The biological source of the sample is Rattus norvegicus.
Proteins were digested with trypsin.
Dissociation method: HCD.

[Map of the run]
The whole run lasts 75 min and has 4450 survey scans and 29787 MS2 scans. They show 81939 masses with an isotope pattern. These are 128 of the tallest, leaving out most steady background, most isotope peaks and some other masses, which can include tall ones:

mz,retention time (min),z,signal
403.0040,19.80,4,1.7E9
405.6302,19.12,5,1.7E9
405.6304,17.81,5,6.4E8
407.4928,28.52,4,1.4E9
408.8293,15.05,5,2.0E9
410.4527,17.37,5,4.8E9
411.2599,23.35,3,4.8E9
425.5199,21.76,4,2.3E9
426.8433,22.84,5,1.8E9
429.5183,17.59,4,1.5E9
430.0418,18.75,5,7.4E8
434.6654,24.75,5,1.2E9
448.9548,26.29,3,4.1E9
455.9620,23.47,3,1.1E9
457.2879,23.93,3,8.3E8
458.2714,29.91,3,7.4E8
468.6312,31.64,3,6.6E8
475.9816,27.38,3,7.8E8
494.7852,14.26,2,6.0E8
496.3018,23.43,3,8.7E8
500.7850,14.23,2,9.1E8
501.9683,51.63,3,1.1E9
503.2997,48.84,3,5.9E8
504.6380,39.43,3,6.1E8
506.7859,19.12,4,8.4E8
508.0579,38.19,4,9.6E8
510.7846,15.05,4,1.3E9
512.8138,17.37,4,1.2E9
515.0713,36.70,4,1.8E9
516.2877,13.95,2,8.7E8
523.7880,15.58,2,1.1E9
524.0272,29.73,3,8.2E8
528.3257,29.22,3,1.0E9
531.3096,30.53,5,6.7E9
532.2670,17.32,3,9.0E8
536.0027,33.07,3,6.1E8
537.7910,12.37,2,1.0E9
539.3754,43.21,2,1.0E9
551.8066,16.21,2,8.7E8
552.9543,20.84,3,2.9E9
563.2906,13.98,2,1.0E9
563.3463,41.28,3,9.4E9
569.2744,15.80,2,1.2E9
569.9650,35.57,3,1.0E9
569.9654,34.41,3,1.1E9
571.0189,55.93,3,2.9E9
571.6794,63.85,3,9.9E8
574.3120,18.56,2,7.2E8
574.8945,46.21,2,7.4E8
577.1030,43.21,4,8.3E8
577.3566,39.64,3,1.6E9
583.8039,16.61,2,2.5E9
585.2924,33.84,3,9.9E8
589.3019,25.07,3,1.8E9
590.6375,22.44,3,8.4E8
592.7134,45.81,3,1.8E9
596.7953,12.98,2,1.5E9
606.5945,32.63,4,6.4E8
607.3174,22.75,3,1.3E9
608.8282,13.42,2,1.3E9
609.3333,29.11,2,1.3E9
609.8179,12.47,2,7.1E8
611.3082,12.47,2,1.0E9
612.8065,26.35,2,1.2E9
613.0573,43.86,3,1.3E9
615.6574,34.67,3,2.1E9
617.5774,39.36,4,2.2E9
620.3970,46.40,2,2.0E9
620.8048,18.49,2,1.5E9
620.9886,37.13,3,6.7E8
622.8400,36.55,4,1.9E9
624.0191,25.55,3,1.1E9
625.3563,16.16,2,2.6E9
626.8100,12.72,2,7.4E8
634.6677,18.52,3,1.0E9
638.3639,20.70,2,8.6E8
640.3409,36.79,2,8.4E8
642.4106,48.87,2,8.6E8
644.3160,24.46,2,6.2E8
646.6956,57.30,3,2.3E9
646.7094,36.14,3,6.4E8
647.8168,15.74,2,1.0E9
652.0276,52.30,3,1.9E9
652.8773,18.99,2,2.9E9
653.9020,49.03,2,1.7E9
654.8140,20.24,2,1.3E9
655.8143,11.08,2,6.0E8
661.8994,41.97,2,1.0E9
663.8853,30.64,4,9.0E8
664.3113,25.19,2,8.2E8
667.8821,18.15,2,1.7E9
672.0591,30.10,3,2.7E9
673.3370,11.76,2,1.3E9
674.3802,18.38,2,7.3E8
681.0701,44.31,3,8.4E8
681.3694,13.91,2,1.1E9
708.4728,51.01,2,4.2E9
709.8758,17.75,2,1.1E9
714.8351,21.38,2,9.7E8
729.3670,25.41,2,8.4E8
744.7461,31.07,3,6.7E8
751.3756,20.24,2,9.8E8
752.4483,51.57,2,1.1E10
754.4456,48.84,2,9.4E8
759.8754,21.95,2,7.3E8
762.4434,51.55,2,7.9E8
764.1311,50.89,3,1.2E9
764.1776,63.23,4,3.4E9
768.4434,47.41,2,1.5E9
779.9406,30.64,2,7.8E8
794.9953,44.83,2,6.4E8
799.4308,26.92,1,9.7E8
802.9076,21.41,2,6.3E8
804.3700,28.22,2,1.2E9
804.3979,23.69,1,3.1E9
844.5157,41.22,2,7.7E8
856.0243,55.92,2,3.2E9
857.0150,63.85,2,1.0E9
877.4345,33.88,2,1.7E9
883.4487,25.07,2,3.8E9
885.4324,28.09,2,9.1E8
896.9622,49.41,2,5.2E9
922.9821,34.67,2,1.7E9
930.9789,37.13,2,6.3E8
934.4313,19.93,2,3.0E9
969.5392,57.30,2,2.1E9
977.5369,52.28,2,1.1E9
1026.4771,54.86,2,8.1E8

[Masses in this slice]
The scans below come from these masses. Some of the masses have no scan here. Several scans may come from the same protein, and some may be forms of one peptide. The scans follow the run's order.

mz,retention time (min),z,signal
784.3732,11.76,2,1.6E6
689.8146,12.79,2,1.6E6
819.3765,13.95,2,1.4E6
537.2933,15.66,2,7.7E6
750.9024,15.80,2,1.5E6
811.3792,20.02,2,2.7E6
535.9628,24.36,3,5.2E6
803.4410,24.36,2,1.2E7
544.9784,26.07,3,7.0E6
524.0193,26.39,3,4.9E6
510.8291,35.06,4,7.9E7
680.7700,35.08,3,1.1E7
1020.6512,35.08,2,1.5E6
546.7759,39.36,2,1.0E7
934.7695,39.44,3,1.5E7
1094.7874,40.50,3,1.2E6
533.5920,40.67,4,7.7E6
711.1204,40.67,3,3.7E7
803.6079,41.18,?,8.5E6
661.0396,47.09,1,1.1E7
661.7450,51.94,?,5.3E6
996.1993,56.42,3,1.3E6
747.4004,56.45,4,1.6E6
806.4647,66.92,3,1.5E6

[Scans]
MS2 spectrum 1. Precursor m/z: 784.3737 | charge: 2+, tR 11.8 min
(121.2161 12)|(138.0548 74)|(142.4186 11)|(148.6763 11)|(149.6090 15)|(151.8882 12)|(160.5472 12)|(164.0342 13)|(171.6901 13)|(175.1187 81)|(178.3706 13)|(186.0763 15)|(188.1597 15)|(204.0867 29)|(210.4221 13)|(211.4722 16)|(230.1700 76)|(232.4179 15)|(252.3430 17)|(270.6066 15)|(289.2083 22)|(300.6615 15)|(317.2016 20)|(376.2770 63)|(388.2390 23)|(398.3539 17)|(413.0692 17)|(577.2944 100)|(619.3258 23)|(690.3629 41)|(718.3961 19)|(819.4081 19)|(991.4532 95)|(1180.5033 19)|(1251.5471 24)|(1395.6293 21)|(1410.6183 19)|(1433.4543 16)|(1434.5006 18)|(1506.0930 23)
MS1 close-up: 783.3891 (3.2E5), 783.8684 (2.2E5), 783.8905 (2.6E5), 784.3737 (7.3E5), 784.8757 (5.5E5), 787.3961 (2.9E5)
Fragment ions: 175.1187 y1, 577.2944 y5, 1180.5033 y12, 1251.5471 y13, 317.2016 b1, 388.2390 b2, 619.3258 b5, 690.3629 b6, 819.4081 b7, 991.4532 b9, 289.2083 a1, 230.1700 whole tag
Top hit: [TMT6plex]-SASSGAEGDVSSER 99%
From: D-aminoacyl-tRNA deacylase (Dtd1, B0K014)

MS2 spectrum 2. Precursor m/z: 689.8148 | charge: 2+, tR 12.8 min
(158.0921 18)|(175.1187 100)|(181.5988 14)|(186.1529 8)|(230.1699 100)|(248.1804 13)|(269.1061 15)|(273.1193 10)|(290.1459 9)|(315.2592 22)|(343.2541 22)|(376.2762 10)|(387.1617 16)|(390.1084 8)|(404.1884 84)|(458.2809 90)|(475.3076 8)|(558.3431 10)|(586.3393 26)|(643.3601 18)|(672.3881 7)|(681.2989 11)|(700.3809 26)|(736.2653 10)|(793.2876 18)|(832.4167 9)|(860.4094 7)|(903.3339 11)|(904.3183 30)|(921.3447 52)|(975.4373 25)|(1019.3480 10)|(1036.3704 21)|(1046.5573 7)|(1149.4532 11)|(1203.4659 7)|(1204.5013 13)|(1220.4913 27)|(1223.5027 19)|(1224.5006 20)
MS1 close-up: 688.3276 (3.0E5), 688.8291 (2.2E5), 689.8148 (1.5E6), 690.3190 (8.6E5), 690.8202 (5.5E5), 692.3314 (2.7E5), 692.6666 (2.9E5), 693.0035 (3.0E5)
Fragment ions: 175.1187 y1, 290.1459 y2, 404.1884 y3, 736.2653 y6, 793.2876 y7, 921.3447 y8, 1036.3704 y9, 343.2541 b1, 458.2809 b2, 586.3393 b3, 643.3601 b4, 700.3809 b5, 860.4094 b6, 975.4373 b7, 1204.5013 b9, 158.0921 y1-NH3, 273.1193 y2-NH3, 387.1617 y3-NH3, 903.3339 y8-H2O, 904.3183 y8-NH3, 1019.3480 y9-NH3, 315.2592 a1, 558.3431 a3, 672.3881 a5, 832.4167 a6, 681.2989 precursor-NH3++, 390.1084 internal C[Carbamidomethyl]DN, 230.1699 whole tag
Top hit: [TMT6plex]-LDQGGC[Carbamidomethyl]DNDR 99%
From: Shisa family member 2 (Shisa2, D3ZWR8)

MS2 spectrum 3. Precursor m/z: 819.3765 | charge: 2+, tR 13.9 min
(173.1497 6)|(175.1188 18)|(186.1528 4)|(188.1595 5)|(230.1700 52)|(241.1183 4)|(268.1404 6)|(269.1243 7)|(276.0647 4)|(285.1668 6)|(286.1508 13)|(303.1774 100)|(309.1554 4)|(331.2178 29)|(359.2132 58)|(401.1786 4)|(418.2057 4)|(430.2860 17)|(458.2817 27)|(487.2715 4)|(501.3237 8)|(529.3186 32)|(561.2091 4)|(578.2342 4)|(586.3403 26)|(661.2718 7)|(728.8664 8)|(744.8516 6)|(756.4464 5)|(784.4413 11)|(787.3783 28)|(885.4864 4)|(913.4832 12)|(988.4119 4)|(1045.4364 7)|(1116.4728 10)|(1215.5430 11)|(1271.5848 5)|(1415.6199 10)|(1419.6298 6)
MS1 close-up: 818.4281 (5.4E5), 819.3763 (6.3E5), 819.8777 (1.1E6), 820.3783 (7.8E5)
Fragment ions: 175.1188 y1, 303.1774 y2, 418.2057 y3, 578.2342 y4, 359.2132 b1, 458.2817 b2, 529.3186 b3, 586.3403 b4, 784.4413 b6, 913.4832 b7, 285.1668 y2-H2O, 286.1508 y2-NH3, 401.1786 y3-NH3, 561.2091 y4-NH3, 661.2718 y5-CH4SO, 988.4119 y8-CH4SO, 1045.4364 y9-CH4SO, 1116.4728 y10-CH4SO, 1215.5430 y11-CH4SO, 1271.5848 b10-CH4SO, 331.2178 a1, 430.2860 a2, 501.3237 a3, 756.4464 a6, 885.4864 a7, 787.3783 precursor-CH4SO++, 276.0647 internal C[Carbamidomethyl]D, 230.1700 whole tag
Top hit: [TMT6plex]-EVAGPTEM[Oxidation]C[Carbamidomethyl]DQR 99%
From: Utrophin (Utrn, G3V7L1)

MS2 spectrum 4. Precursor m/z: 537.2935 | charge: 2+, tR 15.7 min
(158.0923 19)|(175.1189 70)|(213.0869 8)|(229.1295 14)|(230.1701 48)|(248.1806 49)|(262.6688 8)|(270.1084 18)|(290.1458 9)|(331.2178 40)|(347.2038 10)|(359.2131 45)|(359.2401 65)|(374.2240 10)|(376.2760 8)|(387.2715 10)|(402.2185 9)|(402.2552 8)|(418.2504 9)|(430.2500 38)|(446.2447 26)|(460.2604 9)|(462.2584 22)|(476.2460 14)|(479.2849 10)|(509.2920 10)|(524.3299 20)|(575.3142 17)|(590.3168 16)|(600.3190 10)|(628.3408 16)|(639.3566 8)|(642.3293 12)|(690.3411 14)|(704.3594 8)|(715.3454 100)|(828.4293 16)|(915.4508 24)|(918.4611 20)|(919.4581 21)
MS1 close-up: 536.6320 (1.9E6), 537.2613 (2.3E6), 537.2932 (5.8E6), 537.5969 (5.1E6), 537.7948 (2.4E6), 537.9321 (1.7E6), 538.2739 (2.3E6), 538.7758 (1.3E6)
Fragment ions: 175.1189 y1, 359.2401 y3, 628.3408 y6, 359.2131 b1, 446.2447 b2, 600.3190 b4, 715.3454 b5, 828.4293 b6, 158.0923 y1-NH3, 229.1295 y2-NH3, 331.2178 a1, 418.2504 a2, 270.1084 internal PGD, 230.1701 whole tag
Top hit: [TMT6plex]-ESPGDLAR 99%
From: Zinc finger ZZ-type and EF-hand domain containing 1 (Zzef1, D3ZG78)

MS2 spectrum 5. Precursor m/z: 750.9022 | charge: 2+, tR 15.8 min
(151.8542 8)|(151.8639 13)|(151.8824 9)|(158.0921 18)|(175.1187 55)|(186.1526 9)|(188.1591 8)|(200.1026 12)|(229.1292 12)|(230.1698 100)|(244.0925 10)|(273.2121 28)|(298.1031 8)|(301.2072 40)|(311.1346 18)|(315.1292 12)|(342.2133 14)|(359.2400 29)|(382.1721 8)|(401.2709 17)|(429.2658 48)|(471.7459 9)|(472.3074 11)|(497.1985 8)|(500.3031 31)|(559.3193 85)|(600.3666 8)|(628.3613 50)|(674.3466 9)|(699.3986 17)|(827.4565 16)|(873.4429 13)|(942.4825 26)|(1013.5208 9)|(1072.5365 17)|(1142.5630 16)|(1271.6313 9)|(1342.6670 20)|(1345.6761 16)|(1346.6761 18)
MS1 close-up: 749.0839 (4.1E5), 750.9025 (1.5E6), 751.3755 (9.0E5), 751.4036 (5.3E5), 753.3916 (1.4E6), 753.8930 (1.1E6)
Fragment ions: 175.1187 y1, 359.2400 y3, 559.3193 y5, 674.3466 y6, 873.4429 y8, 1072.5365 y10, 301.2072 b1, 429.2658 b2, 500.3031 b3, 628.3613 b4, 699.3986 b5, 827.4565 b6, 942.4825 b7, 1013.5208 b8, 1142.5630 b9, 158.0921 y1-NH3, 229.1292 y2-NH3, 342.2133 y3-NH3, 273.2121 a1, 401.2709 a2, 472.3074 a3, 600.3666 a4, 200.1026 internal QA, 244.0925 internal QD, 315.1292 internal AQD, 230.1698 whole tag
Top hit: [TMT6plex]-AQAQAQDAELAR 99%
From: Nedd4 binding protein 3 (N4bp3, Q3LUD3)

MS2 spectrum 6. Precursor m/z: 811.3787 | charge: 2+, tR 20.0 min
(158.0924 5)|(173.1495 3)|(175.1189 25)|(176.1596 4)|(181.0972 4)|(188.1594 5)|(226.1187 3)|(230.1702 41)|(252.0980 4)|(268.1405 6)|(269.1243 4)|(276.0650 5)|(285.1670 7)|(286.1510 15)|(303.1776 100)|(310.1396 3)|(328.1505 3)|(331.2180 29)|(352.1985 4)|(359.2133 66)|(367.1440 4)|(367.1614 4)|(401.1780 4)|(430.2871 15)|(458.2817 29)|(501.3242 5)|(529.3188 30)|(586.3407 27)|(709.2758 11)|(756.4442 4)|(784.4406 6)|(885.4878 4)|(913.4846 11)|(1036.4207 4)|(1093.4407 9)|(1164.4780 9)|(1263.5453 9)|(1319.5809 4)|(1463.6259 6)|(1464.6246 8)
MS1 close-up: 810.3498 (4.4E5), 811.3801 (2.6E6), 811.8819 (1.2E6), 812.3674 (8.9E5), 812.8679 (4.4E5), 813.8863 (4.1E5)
Compared with scan 3, the neutral mass is about 16.00 Da lighter. Shared peaks include scan 3's b1, b2, b3, b4, b6, b7, y1 and y2.
Fragment ions: 175.1189 y1, 303.1776 y2, 709.2758 y5, 1036.4207 y8, 1093.4407 y9, 1164.4780 y10, 1263.5453 y11, 359.2133 b1, 458.2817 b2, 529.3188 b3, 586.3407 b4, 784.4406 b6, 913.4846 b7, 1319.5809 b10, 158.0924 y1-NH3, 285.1670 y2-H2O, 286.1510 y2-NH3, 401.1780 y3-NH3, 331.2180 a1, 430.2871 a2, 501.3242 a3, 756.4442 a6, 885.4878 a7, 226.1187 internal AGP, 276.0650 internal C[Carbamidomethyl]D, 310.1396 internal PTE-H2O, 328.1505 internal PTE, 230.1702 whole tag
Top hit: [TMT6plex]-EVAGPTEMC[Carbamidomethyl]DQR 99%
From: Utrophin (Utrn, G3V7L1)

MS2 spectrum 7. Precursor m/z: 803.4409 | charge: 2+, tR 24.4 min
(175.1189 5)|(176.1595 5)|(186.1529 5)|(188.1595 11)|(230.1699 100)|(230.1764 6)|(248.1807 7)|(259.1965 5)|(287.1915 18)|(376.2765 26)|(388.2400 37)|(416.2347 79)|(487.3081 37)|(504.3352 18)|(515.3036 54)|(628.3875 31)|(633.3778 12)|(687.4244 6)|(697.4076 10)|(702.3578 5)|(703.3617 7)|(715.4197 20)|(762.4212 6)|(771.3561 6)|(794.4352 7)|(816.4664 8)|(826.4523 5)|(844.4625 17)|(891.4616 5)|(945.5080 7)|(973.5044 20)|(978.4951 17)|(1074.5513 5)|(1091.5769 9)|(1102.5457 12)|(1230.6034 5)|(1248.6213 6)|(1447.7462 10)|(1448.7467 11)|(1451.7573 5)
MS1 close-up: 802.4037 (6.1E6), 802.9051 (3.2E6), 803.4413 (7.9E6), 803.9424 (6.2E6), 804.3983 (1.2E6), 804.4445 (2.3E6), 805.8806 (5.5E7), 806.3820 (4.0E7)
Fragment ions: 376.2765 y1, 504.3352 y2, 633.3778 y3, 762.4212 y4, 891.4616 y5, 978.4951 y6, 1091.5769 y7, 287.1915 b1, 416.2347 b2, 515.3036 b3, 628.3875 b4, 715.4197 b5, 844.4625 b6, 973.5044 b7, 1102.5457 b8, 1230.6034 b9, 1074.5513 y7-NH3, 697.4076 b5-H2O, 826.4523 b6-H2O, 259.1965 a1, 388.2400 a2, 487.3081 a3, 687.4244 a5, 816.4664 a6, 945.5080 a7, 794.4352 precursor-H2O++, 230.1699 whole tag
Top hit: [TMT6plex]-GEVLSEEEQK[TMT6plex] 99%
From: Choline/ethanolamine kinase (Chkb, O54783)

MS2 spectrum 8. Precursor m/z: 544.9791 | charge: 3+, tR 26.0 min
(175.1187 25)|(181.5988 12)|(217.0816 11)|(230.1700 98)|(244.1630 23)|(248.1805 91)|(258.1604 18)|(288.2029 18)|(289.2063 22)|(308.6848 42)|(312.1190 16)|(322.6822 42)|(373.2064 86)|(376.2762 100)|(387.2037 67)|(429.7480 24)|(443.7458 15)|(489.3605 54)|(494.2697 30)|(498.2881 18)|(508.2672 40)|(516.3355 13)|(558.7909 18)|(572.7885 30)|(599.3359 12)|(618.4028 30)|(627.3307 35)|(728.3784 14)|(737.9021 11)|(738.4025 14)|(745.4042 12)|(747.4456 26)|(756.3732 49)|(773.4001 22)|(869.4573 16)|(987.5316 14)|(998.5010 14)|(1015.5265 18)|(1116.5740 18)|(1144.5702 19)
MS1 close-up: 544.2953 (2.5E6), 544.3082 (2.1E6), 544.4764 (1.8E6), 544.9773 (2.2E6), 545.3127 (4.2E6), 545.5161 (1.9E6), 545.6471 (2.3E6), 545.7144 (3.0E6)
Fragment ions: 376.2762 y1, 489.3605 y2, 618.4028 y3, 747.4456 y4, 258.1604 b2++, 322.6822 b3++, 773.4001 b4, 387.2037 b4++, 443.7458 b5++, 1015.5265 b6, 508.2672 b6++, 1144.5702 b7, 572.7885 b7++, 498.2881 b2-NH3, 627.3307 b3-NH3, 756.3732 b4-NH3, 869.4573 b5-NH3, 998.5010 b6-NH3, 745.4042 a4, 987.5316 a6, 1116.5740 a7, 230.1700 whole tag
Top hit: [TMT6plex]-REEELEELK[TMT6plex] 99%
From: NEFA-interacting nuclear protein NIP30 (Psme3ip1, Q6AY90)

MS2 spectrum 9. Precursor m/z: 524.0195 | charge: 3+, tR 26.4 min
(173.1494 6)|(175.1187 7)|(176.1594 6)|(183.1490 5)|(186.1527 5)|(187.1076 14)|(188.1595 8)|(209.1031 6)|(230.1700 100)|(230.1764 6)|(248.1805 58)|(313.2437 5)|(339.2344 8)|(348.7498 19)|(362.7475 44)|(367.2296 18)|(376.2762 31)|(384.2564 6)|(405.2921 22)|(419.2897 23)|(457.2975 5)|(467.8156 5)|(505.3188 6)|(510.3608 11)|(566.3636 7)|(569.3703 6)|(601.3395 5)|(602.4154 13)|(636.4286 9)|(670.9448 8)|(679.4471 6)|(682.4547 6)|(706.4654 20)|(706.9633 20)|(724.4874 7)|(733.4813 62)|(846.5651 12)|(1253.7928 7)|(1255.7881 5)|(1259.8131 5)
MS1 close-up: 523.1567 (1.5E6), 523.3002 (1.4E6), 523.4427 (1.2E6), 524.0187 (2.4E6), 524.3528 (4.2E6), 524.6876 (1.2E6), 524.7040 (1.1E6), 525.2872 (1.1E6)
Fragment ions: 376.2762 y1, 636.4286 y3, 733.4813 y4, 846.5651 y5, 602.4154 y6++, 367.2296 b1, 724.4874 b2, 362.7475 b2++, 419.2897 b3++, 467.8156 b4++, 339.2344 a1, 230.1700 whole tag
Top hit: [TMT6plex]-HK[TMT6plex]LPLFK[TMT6plex] 99%
From: Gap junction protein (Gjc3, F1LPT0)

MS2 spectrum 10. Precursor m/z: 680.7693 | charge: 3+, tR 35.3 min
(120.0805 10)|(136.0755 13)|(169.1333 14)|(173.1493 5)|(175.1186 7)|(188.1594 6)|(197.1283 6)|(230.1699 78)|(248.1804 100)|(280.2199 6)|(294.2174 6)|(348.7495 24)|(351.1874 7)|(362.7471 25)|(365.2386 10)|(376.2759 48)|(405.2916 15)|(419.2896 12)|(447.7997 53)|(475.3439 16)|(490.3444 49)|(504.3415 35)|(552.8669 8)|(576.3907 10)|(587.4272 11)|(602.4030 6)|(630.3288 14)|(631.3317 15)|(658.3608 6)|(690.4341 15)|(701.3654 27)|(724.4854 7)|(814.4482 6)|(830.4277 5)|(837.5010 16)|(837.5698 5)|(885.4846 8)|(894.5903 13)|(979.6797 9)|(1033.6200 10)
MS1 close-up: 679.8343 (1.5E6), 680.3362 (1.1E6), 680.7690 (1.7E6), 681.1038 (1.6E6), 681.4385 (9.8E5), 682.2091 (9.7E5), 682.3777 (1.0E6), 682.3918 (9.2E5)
Fragment ions: 376.2759 y1, 475.3439 y2, 576.3907 y3, 690.4341 y4, 837.5010 y5, 1033.6200 y7, 587.4272 b1, 294.2174 b1++, 724.4854 b2, 362.7471 b2++, 837.5698 b3, 419.2896 b3++, 894.5903 b4, 447.7997 b4++, 504.3415 b5++, 552.8669 b6++, 602.4030 b7++, 169.1333 internal PV-CO, 197.1283 internal PV, 120.0805 imm(F), 230.1699 whole tag
Top hit: [TMT6plex]-K[TMT6plex]HLGLPVFNTVK[TMT6plex] 99%
From: Succinate--CoA ligase [ADP/GDP-forming] subunit alpha, mitochondrial (Suclg1, P13086)

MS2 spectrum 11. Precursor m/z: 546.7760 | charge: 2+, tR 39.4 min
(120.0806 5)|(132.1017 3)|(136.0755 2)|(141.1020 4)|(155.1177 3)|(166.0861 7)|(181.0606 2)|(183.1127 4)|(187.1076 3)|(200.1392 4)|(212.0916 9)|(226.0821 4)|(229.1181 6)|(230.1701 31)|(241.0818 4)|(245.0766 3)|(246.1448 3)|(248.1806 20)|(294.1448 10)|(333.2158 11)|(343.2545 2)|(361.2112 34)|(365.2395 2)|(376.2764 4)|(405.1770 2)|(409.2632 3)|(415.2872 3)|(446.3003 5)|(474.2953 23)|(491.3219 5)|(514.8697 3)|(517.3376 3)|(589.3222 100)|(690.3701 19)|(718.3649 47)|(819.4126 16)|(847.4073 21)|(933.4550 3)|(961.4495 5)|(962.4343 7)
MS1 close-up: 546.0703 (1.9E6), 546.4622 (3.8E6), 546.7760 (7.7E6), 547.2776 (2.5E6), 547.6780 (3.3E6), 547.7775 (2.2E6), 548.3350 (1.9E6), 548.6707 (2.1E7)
Fragment ions: 132.1017 y1, 246.1448 y2, 361.2112 b1, 474.2953 b2, 589.3222 b3, 718.3649 b4, 847.4073 b5, 961.4495 b6, 229.1181 y2-NH3, 333.2158 a1, 446.3003 a2, 690.3701 a4, 819.4126 a5, 933.4550 a6, 245.0766 internal DE, 230.1701 whole tag
Top hit: [TMT6plex]-MLDEENI 99%
From: Tumor necrosis factor alpha-induced protein 8 (Tnfaip8, D4A9G3)

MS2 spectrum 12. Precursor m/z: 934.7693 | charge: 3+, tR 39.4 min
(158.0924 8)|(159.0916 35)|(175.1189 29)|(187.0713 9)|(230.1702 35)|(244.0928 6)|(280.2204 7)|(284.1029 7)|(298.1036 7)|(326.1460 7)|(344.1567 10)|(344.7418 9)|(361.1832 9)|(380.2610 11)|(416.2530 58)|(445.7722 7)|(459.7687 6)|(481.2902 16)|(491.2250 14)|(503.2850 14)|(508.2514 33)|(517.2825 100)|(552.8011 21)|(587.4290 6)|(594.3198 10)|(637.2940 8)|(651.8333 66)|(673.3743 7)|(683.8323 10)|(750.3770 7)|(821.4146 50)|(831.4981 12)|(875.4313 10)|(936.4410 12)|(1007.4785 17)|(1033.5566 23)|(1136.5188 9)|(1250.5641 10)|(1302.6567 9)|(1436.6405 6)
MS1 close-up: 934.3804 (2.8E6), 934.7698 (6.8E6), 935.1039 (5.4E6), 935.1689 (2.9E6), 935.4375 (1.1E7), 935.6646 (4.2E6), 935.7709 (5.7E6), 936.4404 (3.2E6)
Fragment ions: 175.1189 y1, 361.1832 y3, 508.2514 y4, 637.2940 y5, 750.3770 y6, 821.4146 y7, 936.4410 y8, 1007.4785 y9, 1136.5188 y10, 1250.5641 y11, 1436.6405 y12, 587.4290 b1, 831.4981 b3, 416.2530 b3++, 459.7687 b4++, 1033.5566 b5, 517.2825 b5++, 552.8011 b6++, 683.8323 b8++, 158.0924 y1-NH3, 344.1567 y3-NH3, 491.2250 y4-NH3, 1302.6567 b8-CH4SO, 187.0713 internal DA, 244.0928 internal NE, 159.0916 imm(W), 230.1702 whole tag
Top hit: [TMT6plex]-K[TMT6plex]EDSDAM[Oxidation]DWNEADALEFGER 99%
From: Olfactory marker protein (Omp, P08523)

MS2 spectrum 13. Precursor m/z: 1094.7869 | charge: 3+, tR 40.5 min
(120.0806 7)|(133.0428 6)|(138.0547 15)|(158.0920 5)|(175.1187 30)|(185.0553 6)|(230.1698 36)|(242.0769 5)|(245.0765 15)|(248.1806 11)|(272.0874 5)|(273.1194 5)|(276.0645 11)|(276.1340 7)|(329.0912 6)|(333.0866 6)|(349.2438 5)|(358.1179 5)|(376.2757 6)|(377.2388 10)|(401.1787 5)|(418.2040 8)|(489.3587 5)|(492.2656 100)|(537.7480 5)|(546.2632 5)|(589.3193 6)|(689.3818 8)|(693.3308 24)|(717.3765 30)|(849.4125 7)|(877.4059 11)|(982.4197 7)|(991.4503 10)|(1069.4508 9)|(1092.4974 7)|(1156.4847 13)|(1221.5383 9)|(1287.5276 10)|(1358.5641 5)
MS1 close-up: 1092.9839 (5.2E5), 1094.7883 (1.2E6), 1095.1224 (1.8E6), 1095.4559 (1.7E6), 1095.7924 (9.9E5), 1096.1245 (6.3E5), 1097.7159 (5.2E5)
Fragment ions: 175.1187 y1, 418.2040 y3, 546.2632 y4, 693.3308 y5, 982.4197 y8, 1069.4508 y9, 1156.4847 y10, 1287.5276 y11, 1358.5641 y12, 377.2388 b1, 492.2656 b2, 589.3193 b3, 717.3765 b4, 877.4059 b5, 991.4503 b6, 1092.4974 b7, 1221.5383 b8, 158.0920 y1-NH3, 273.1194 y2-NH3, 401.1787 y3-NH3, 349.2438 a1, 689.3818 a4, 849.4125 a5, 245.0765 internal DE, 276.0645 internal C[Carbamidomethyl]D, 276.1340 internal FQ, 333.0866 internal GC[Carbamidomethyl]D, 120.0806 imm(F), 133.0428 imm(C(cam)), 230.1698 whole tag
Top hit: [TMT6plex]-FDPQC[Carbamidomethyl]NTEEGC[Carbamidomethyl]DELAMSSSSDFQQDR 99%
From: Zinc finger ZZ-type and EF-hand domain containing 1 (Zzef1, D3ZG78)

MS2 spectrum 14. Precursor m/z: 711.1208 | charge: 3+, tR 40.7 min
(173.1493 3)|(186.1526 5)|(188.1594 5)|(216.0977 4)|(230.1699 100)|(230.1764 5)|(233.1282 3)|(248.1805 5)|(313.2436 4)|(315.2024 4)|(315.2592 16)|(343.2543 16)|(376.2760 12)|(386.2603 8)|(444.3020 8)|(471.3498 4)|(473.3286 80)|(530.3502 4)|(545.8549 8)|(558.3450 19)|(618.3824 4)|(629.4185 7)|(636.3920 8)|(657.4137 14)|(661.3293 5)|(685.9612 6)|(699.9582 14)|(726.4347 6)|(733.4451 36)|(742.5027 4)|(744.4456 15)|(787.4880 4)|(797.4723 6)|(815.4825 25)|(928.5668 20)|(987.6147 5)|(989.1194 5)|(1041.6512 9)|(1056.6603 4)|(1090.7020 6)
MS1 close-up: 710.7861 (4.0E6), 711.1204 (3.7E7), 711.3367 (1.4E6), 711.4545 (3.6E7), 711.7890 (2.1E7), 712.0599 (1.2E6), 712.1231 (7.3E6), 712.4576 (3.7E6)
Fragment ions: 376.2760 y1, 473.3286 y2, 636.3920 y3, 733.4451 y4, 1090.7020 y5, 545.8549 y5++, 343.2543 b1, 444.3020 b2, 558.3450 b3, 657.4137 b4, 744.4456 b5, 815.4825 b6, 928.5668 b7, 1041.6512 b8, 699.9582 b9++, 618.3824 y3-H2O, 726.4347 b5-H2O, 797.4723 b6-H2O, 315.2592 a1, 530.3502 a3, 629.4185 a4, 787.4880 a6, 216.0977 internal TN, 471.3498 internal IK[TMT6plex], 230.1699 whole tag
Top hit: [TMT6plex]-ITNVSAIIK[TMT6plex]PYPK[TMT6plex] 99%
From: Phosphatidylinositol 4-kinase alpha (Pi4ka, O08662)

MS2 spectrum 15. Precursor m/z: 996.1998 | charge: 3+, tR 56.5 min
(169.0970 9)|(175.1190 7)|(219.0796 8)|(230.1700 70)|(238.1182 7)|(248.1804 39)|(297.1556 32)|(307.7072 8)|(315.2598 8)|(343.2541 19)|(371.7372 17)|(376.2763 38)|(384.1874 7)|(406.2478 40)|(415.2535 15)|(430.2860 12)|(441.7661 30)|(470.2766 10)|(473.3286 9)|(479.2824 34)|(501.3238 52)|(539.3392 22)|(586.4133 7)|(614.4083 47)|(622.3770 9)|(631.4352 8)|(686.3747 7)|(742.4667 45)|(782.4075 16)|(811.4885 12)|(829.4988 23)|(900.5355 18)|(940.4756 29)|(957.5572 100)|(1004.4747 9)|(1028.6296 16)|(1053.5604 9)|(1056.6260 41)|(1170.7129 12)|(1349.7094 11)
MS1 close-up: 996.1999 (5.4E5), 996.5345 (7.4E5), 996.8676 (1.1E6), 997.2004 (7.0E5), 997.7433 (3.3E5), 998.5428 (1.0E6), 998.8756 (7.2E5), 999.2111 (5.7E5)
Fragment ions: 376.2763 y1, 539.3392 y2, 686.3747 y3, 1004.4747 y6, 343.2541 b1, 430.2860 b2, 501.3238 b3, 614.4083 b4, 742.4667 b5, 829.4988 b6, 900.5355 b7, 957.5572 b8, 1056.6260 b9, 622.3770 y3-CH4SO, 782.4075 y4-CH4SO, 940.4756 y6-CH4SO, 1053.5604 y7-CH4SO, 1349.7094 y10-CH4SO, 811.4885 b6-H2O, 315.2598 a1, 473.3286 a3, 586.4133 a4, 1028.6296 a9, 169.0970 internal PA, 219.0796 internal SM, 297.1556 internal PAQ, 384.1874 internal SPAQ, 230.1700 whole tag
Top hit: [TMT6plex]-ISALQSAGVIVSMSPAQLGTC[Carbamidomethyl]M[Oxidation]YK[TMT6plex] 99%
From: Succinate--CoA ligase [ADP/GDP-forming] subunit alpha, mitochondrial (Suclg1, P13086)

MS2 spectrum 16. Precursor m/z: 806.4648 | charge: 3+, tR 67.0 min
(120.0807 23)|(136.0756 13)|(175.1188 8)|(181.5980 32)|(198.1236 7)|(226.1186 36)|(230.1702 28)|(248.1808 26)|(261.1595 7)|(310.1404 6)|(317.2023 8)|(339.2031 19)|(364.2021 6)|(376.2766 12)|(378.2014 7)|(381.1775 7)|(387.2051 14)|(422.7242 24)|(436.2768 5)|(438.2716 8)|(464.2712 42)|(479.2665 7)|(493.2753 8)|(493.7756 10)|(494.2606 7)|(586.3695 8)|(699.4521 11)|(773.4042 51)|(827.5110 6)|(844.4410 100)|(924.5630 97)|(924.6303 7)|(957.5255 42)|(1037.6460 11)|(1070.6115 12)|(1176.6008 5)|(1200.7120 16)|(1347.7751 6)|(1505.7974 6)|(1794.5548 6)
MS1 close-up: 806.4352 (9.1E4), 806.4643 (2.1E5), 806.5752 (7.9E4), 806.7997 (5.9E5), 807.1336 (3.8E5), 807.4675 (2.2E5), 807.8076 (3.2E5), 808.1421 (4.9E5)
Fragment ions: 175.1188 y1, 586.3695 y5, 699.4521 y6, 827.5110 y7, 924.5630 y8, 1037.6460 y9, 1200.7120 y10, 1347.7751 y11, 317.2023 b1, 464.2712 b2, 773.4042 b5, 844.4410 b6, 957.5255 b7, 1070.6115 b8, 436.2768 a2, 198.1236 internal PQ-CO, 226.1186 internal PQ, 261.1595 internal LF, 310.1404 internal PPD, 339.2031 internal IPQ, 381.1775 internal PPDA, 438.2716 internal PQIV, 494.2606 internal PPDAI, 120.0807 imm(F), 136.0756 imm(Y), 230.1702 whole tag
Top hit: [TMT6plex]-SFPPDAILFYIPQIVQALR 99%
From: Phosphatidylinositol 4-kinase alpha (Pi4ka, O08662)

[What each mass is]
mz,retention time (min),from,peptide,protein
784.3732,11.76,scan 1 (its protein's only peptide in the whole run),[TMT6plex]-SASSGAEGDVSSER,Dtd1 (rests on one peptide)
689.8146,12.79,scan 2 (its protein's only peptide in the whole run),[TMT6plex]-LDQGGC[Carbamidomethyl]DNDR,Shisa2 (rests on one peptide)
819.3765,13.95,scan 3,[TMT6plex]-EVAGPTEM[Oxidation]C[Carbamidomethyl]DQR,Utrn
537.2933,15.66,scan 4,[TMT6plex]-ESPGDLAR,Zzef1
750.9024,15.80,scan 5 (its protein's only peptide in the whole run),[TMT6plex]-AQAQAQDAELAR,N4bp3 (rests on one peptide)
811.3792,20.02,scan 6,[TMT6plex]-EVAGPTEMC[Carbamidomethyl]DQR,Utrn
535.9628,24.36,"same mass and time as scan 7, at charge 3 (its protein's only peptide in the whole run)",[TMT6plex]-GEVLSEEEQK[TMT6plex],Chkb (rests on one peptide)
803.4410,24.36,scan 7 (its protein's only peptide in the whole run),[TMT6plex]-GEVLSEEEQK[TMT6plex],Chkb (rests on one peptide)
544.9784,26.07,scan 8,[TMT6plex]-REEELEELK[TMT6plex],Psme3ip1
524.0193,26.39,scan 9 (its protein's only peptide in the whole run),[TMT6plex]-HK[TMT6plex]LPLFK[TMT6plex],Gjc3 (rests on one peptide)
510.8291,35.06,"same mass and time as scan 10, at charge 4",[TMT6plex]-K[TMT6plex]HLGLPVFNTVK[TMT6plex],Suclg1
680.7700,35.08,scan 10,[TMT6plex]-K[TMT6plex]HLGLPVFNTVK[TMT6plex],Suclg1
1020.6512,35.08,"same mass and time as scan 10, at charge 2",[TMT6plex]-K[TMT6plex]HLGLPVFNTVK[TMT6plex],Suclg1
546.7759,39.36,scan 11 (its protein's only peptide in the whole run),[TMT6plex]-MLDEENI,Tnfaip8 (rests on one peptide)
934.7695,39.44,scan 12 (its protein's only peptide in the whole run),[TMT6plex]-K[TMT6plex]EDSDAM[Oxidation]DWNEADALEFGER,Omp (rests on one peptide)
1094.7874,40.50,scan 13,[TMT6plex]-FDPQC[Carbamidomethyl]NTEEGC[Carbamidomethyl]DELAMSSSSDFQQDR,Zzef1
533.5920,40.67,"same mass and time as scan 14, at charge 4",[TMT6plex]-ITNVSAIIK[TMT6plex]PYPK[TMT6plex],Pi4ka
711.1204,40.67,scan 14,[TMT6plex]-ITNVSAIIK[TMT6plex]PYPK[TMT6plex],Pi4ka
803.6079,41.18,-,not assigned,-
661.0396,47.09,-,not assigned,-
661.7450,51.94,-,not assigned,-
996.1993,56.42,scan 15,[TMT6plex]-ISALQSAGVIVSMSPAQLGTC[Carbamidomethyl]M[Oxidation]YK[TMT6plex],Suclg1
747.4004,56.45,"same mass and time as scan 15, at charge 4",[TMT6plex]-ISALQSAGVIVSMSPAQLGTC[Carbamidomethyl]M[Oxidation]YK[TMT6plex],Suclg1
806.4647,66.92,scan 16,[TMT6plex]-SFPPDAILFYIPQIVQALR,Pi4ka

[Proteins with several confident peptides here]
- Scans 4 and 13: 2 peptides of Zinc finger ZZ-type and EF-hand domain containing 1 (Zzef1, D3ZG78). These scans cover residues 232-239 and 2734-2759 of its 2965 residues.
- Scans 10 and 15: 2 peptides of Succinate--CoA ligase [ADP/GDP-forming] subunit alpha, mitochondrial (Suclg1, P13086). These scans cover residues 94-105 and 315-338 of its 346 residues.
- Scans 14 and 16: 2 peptides of Phosphatidylinositol 4-kinase alpha (Pi4ka, O08662). These scans cover residues 1638-1656 and 1735-1747 of its 2096 residues.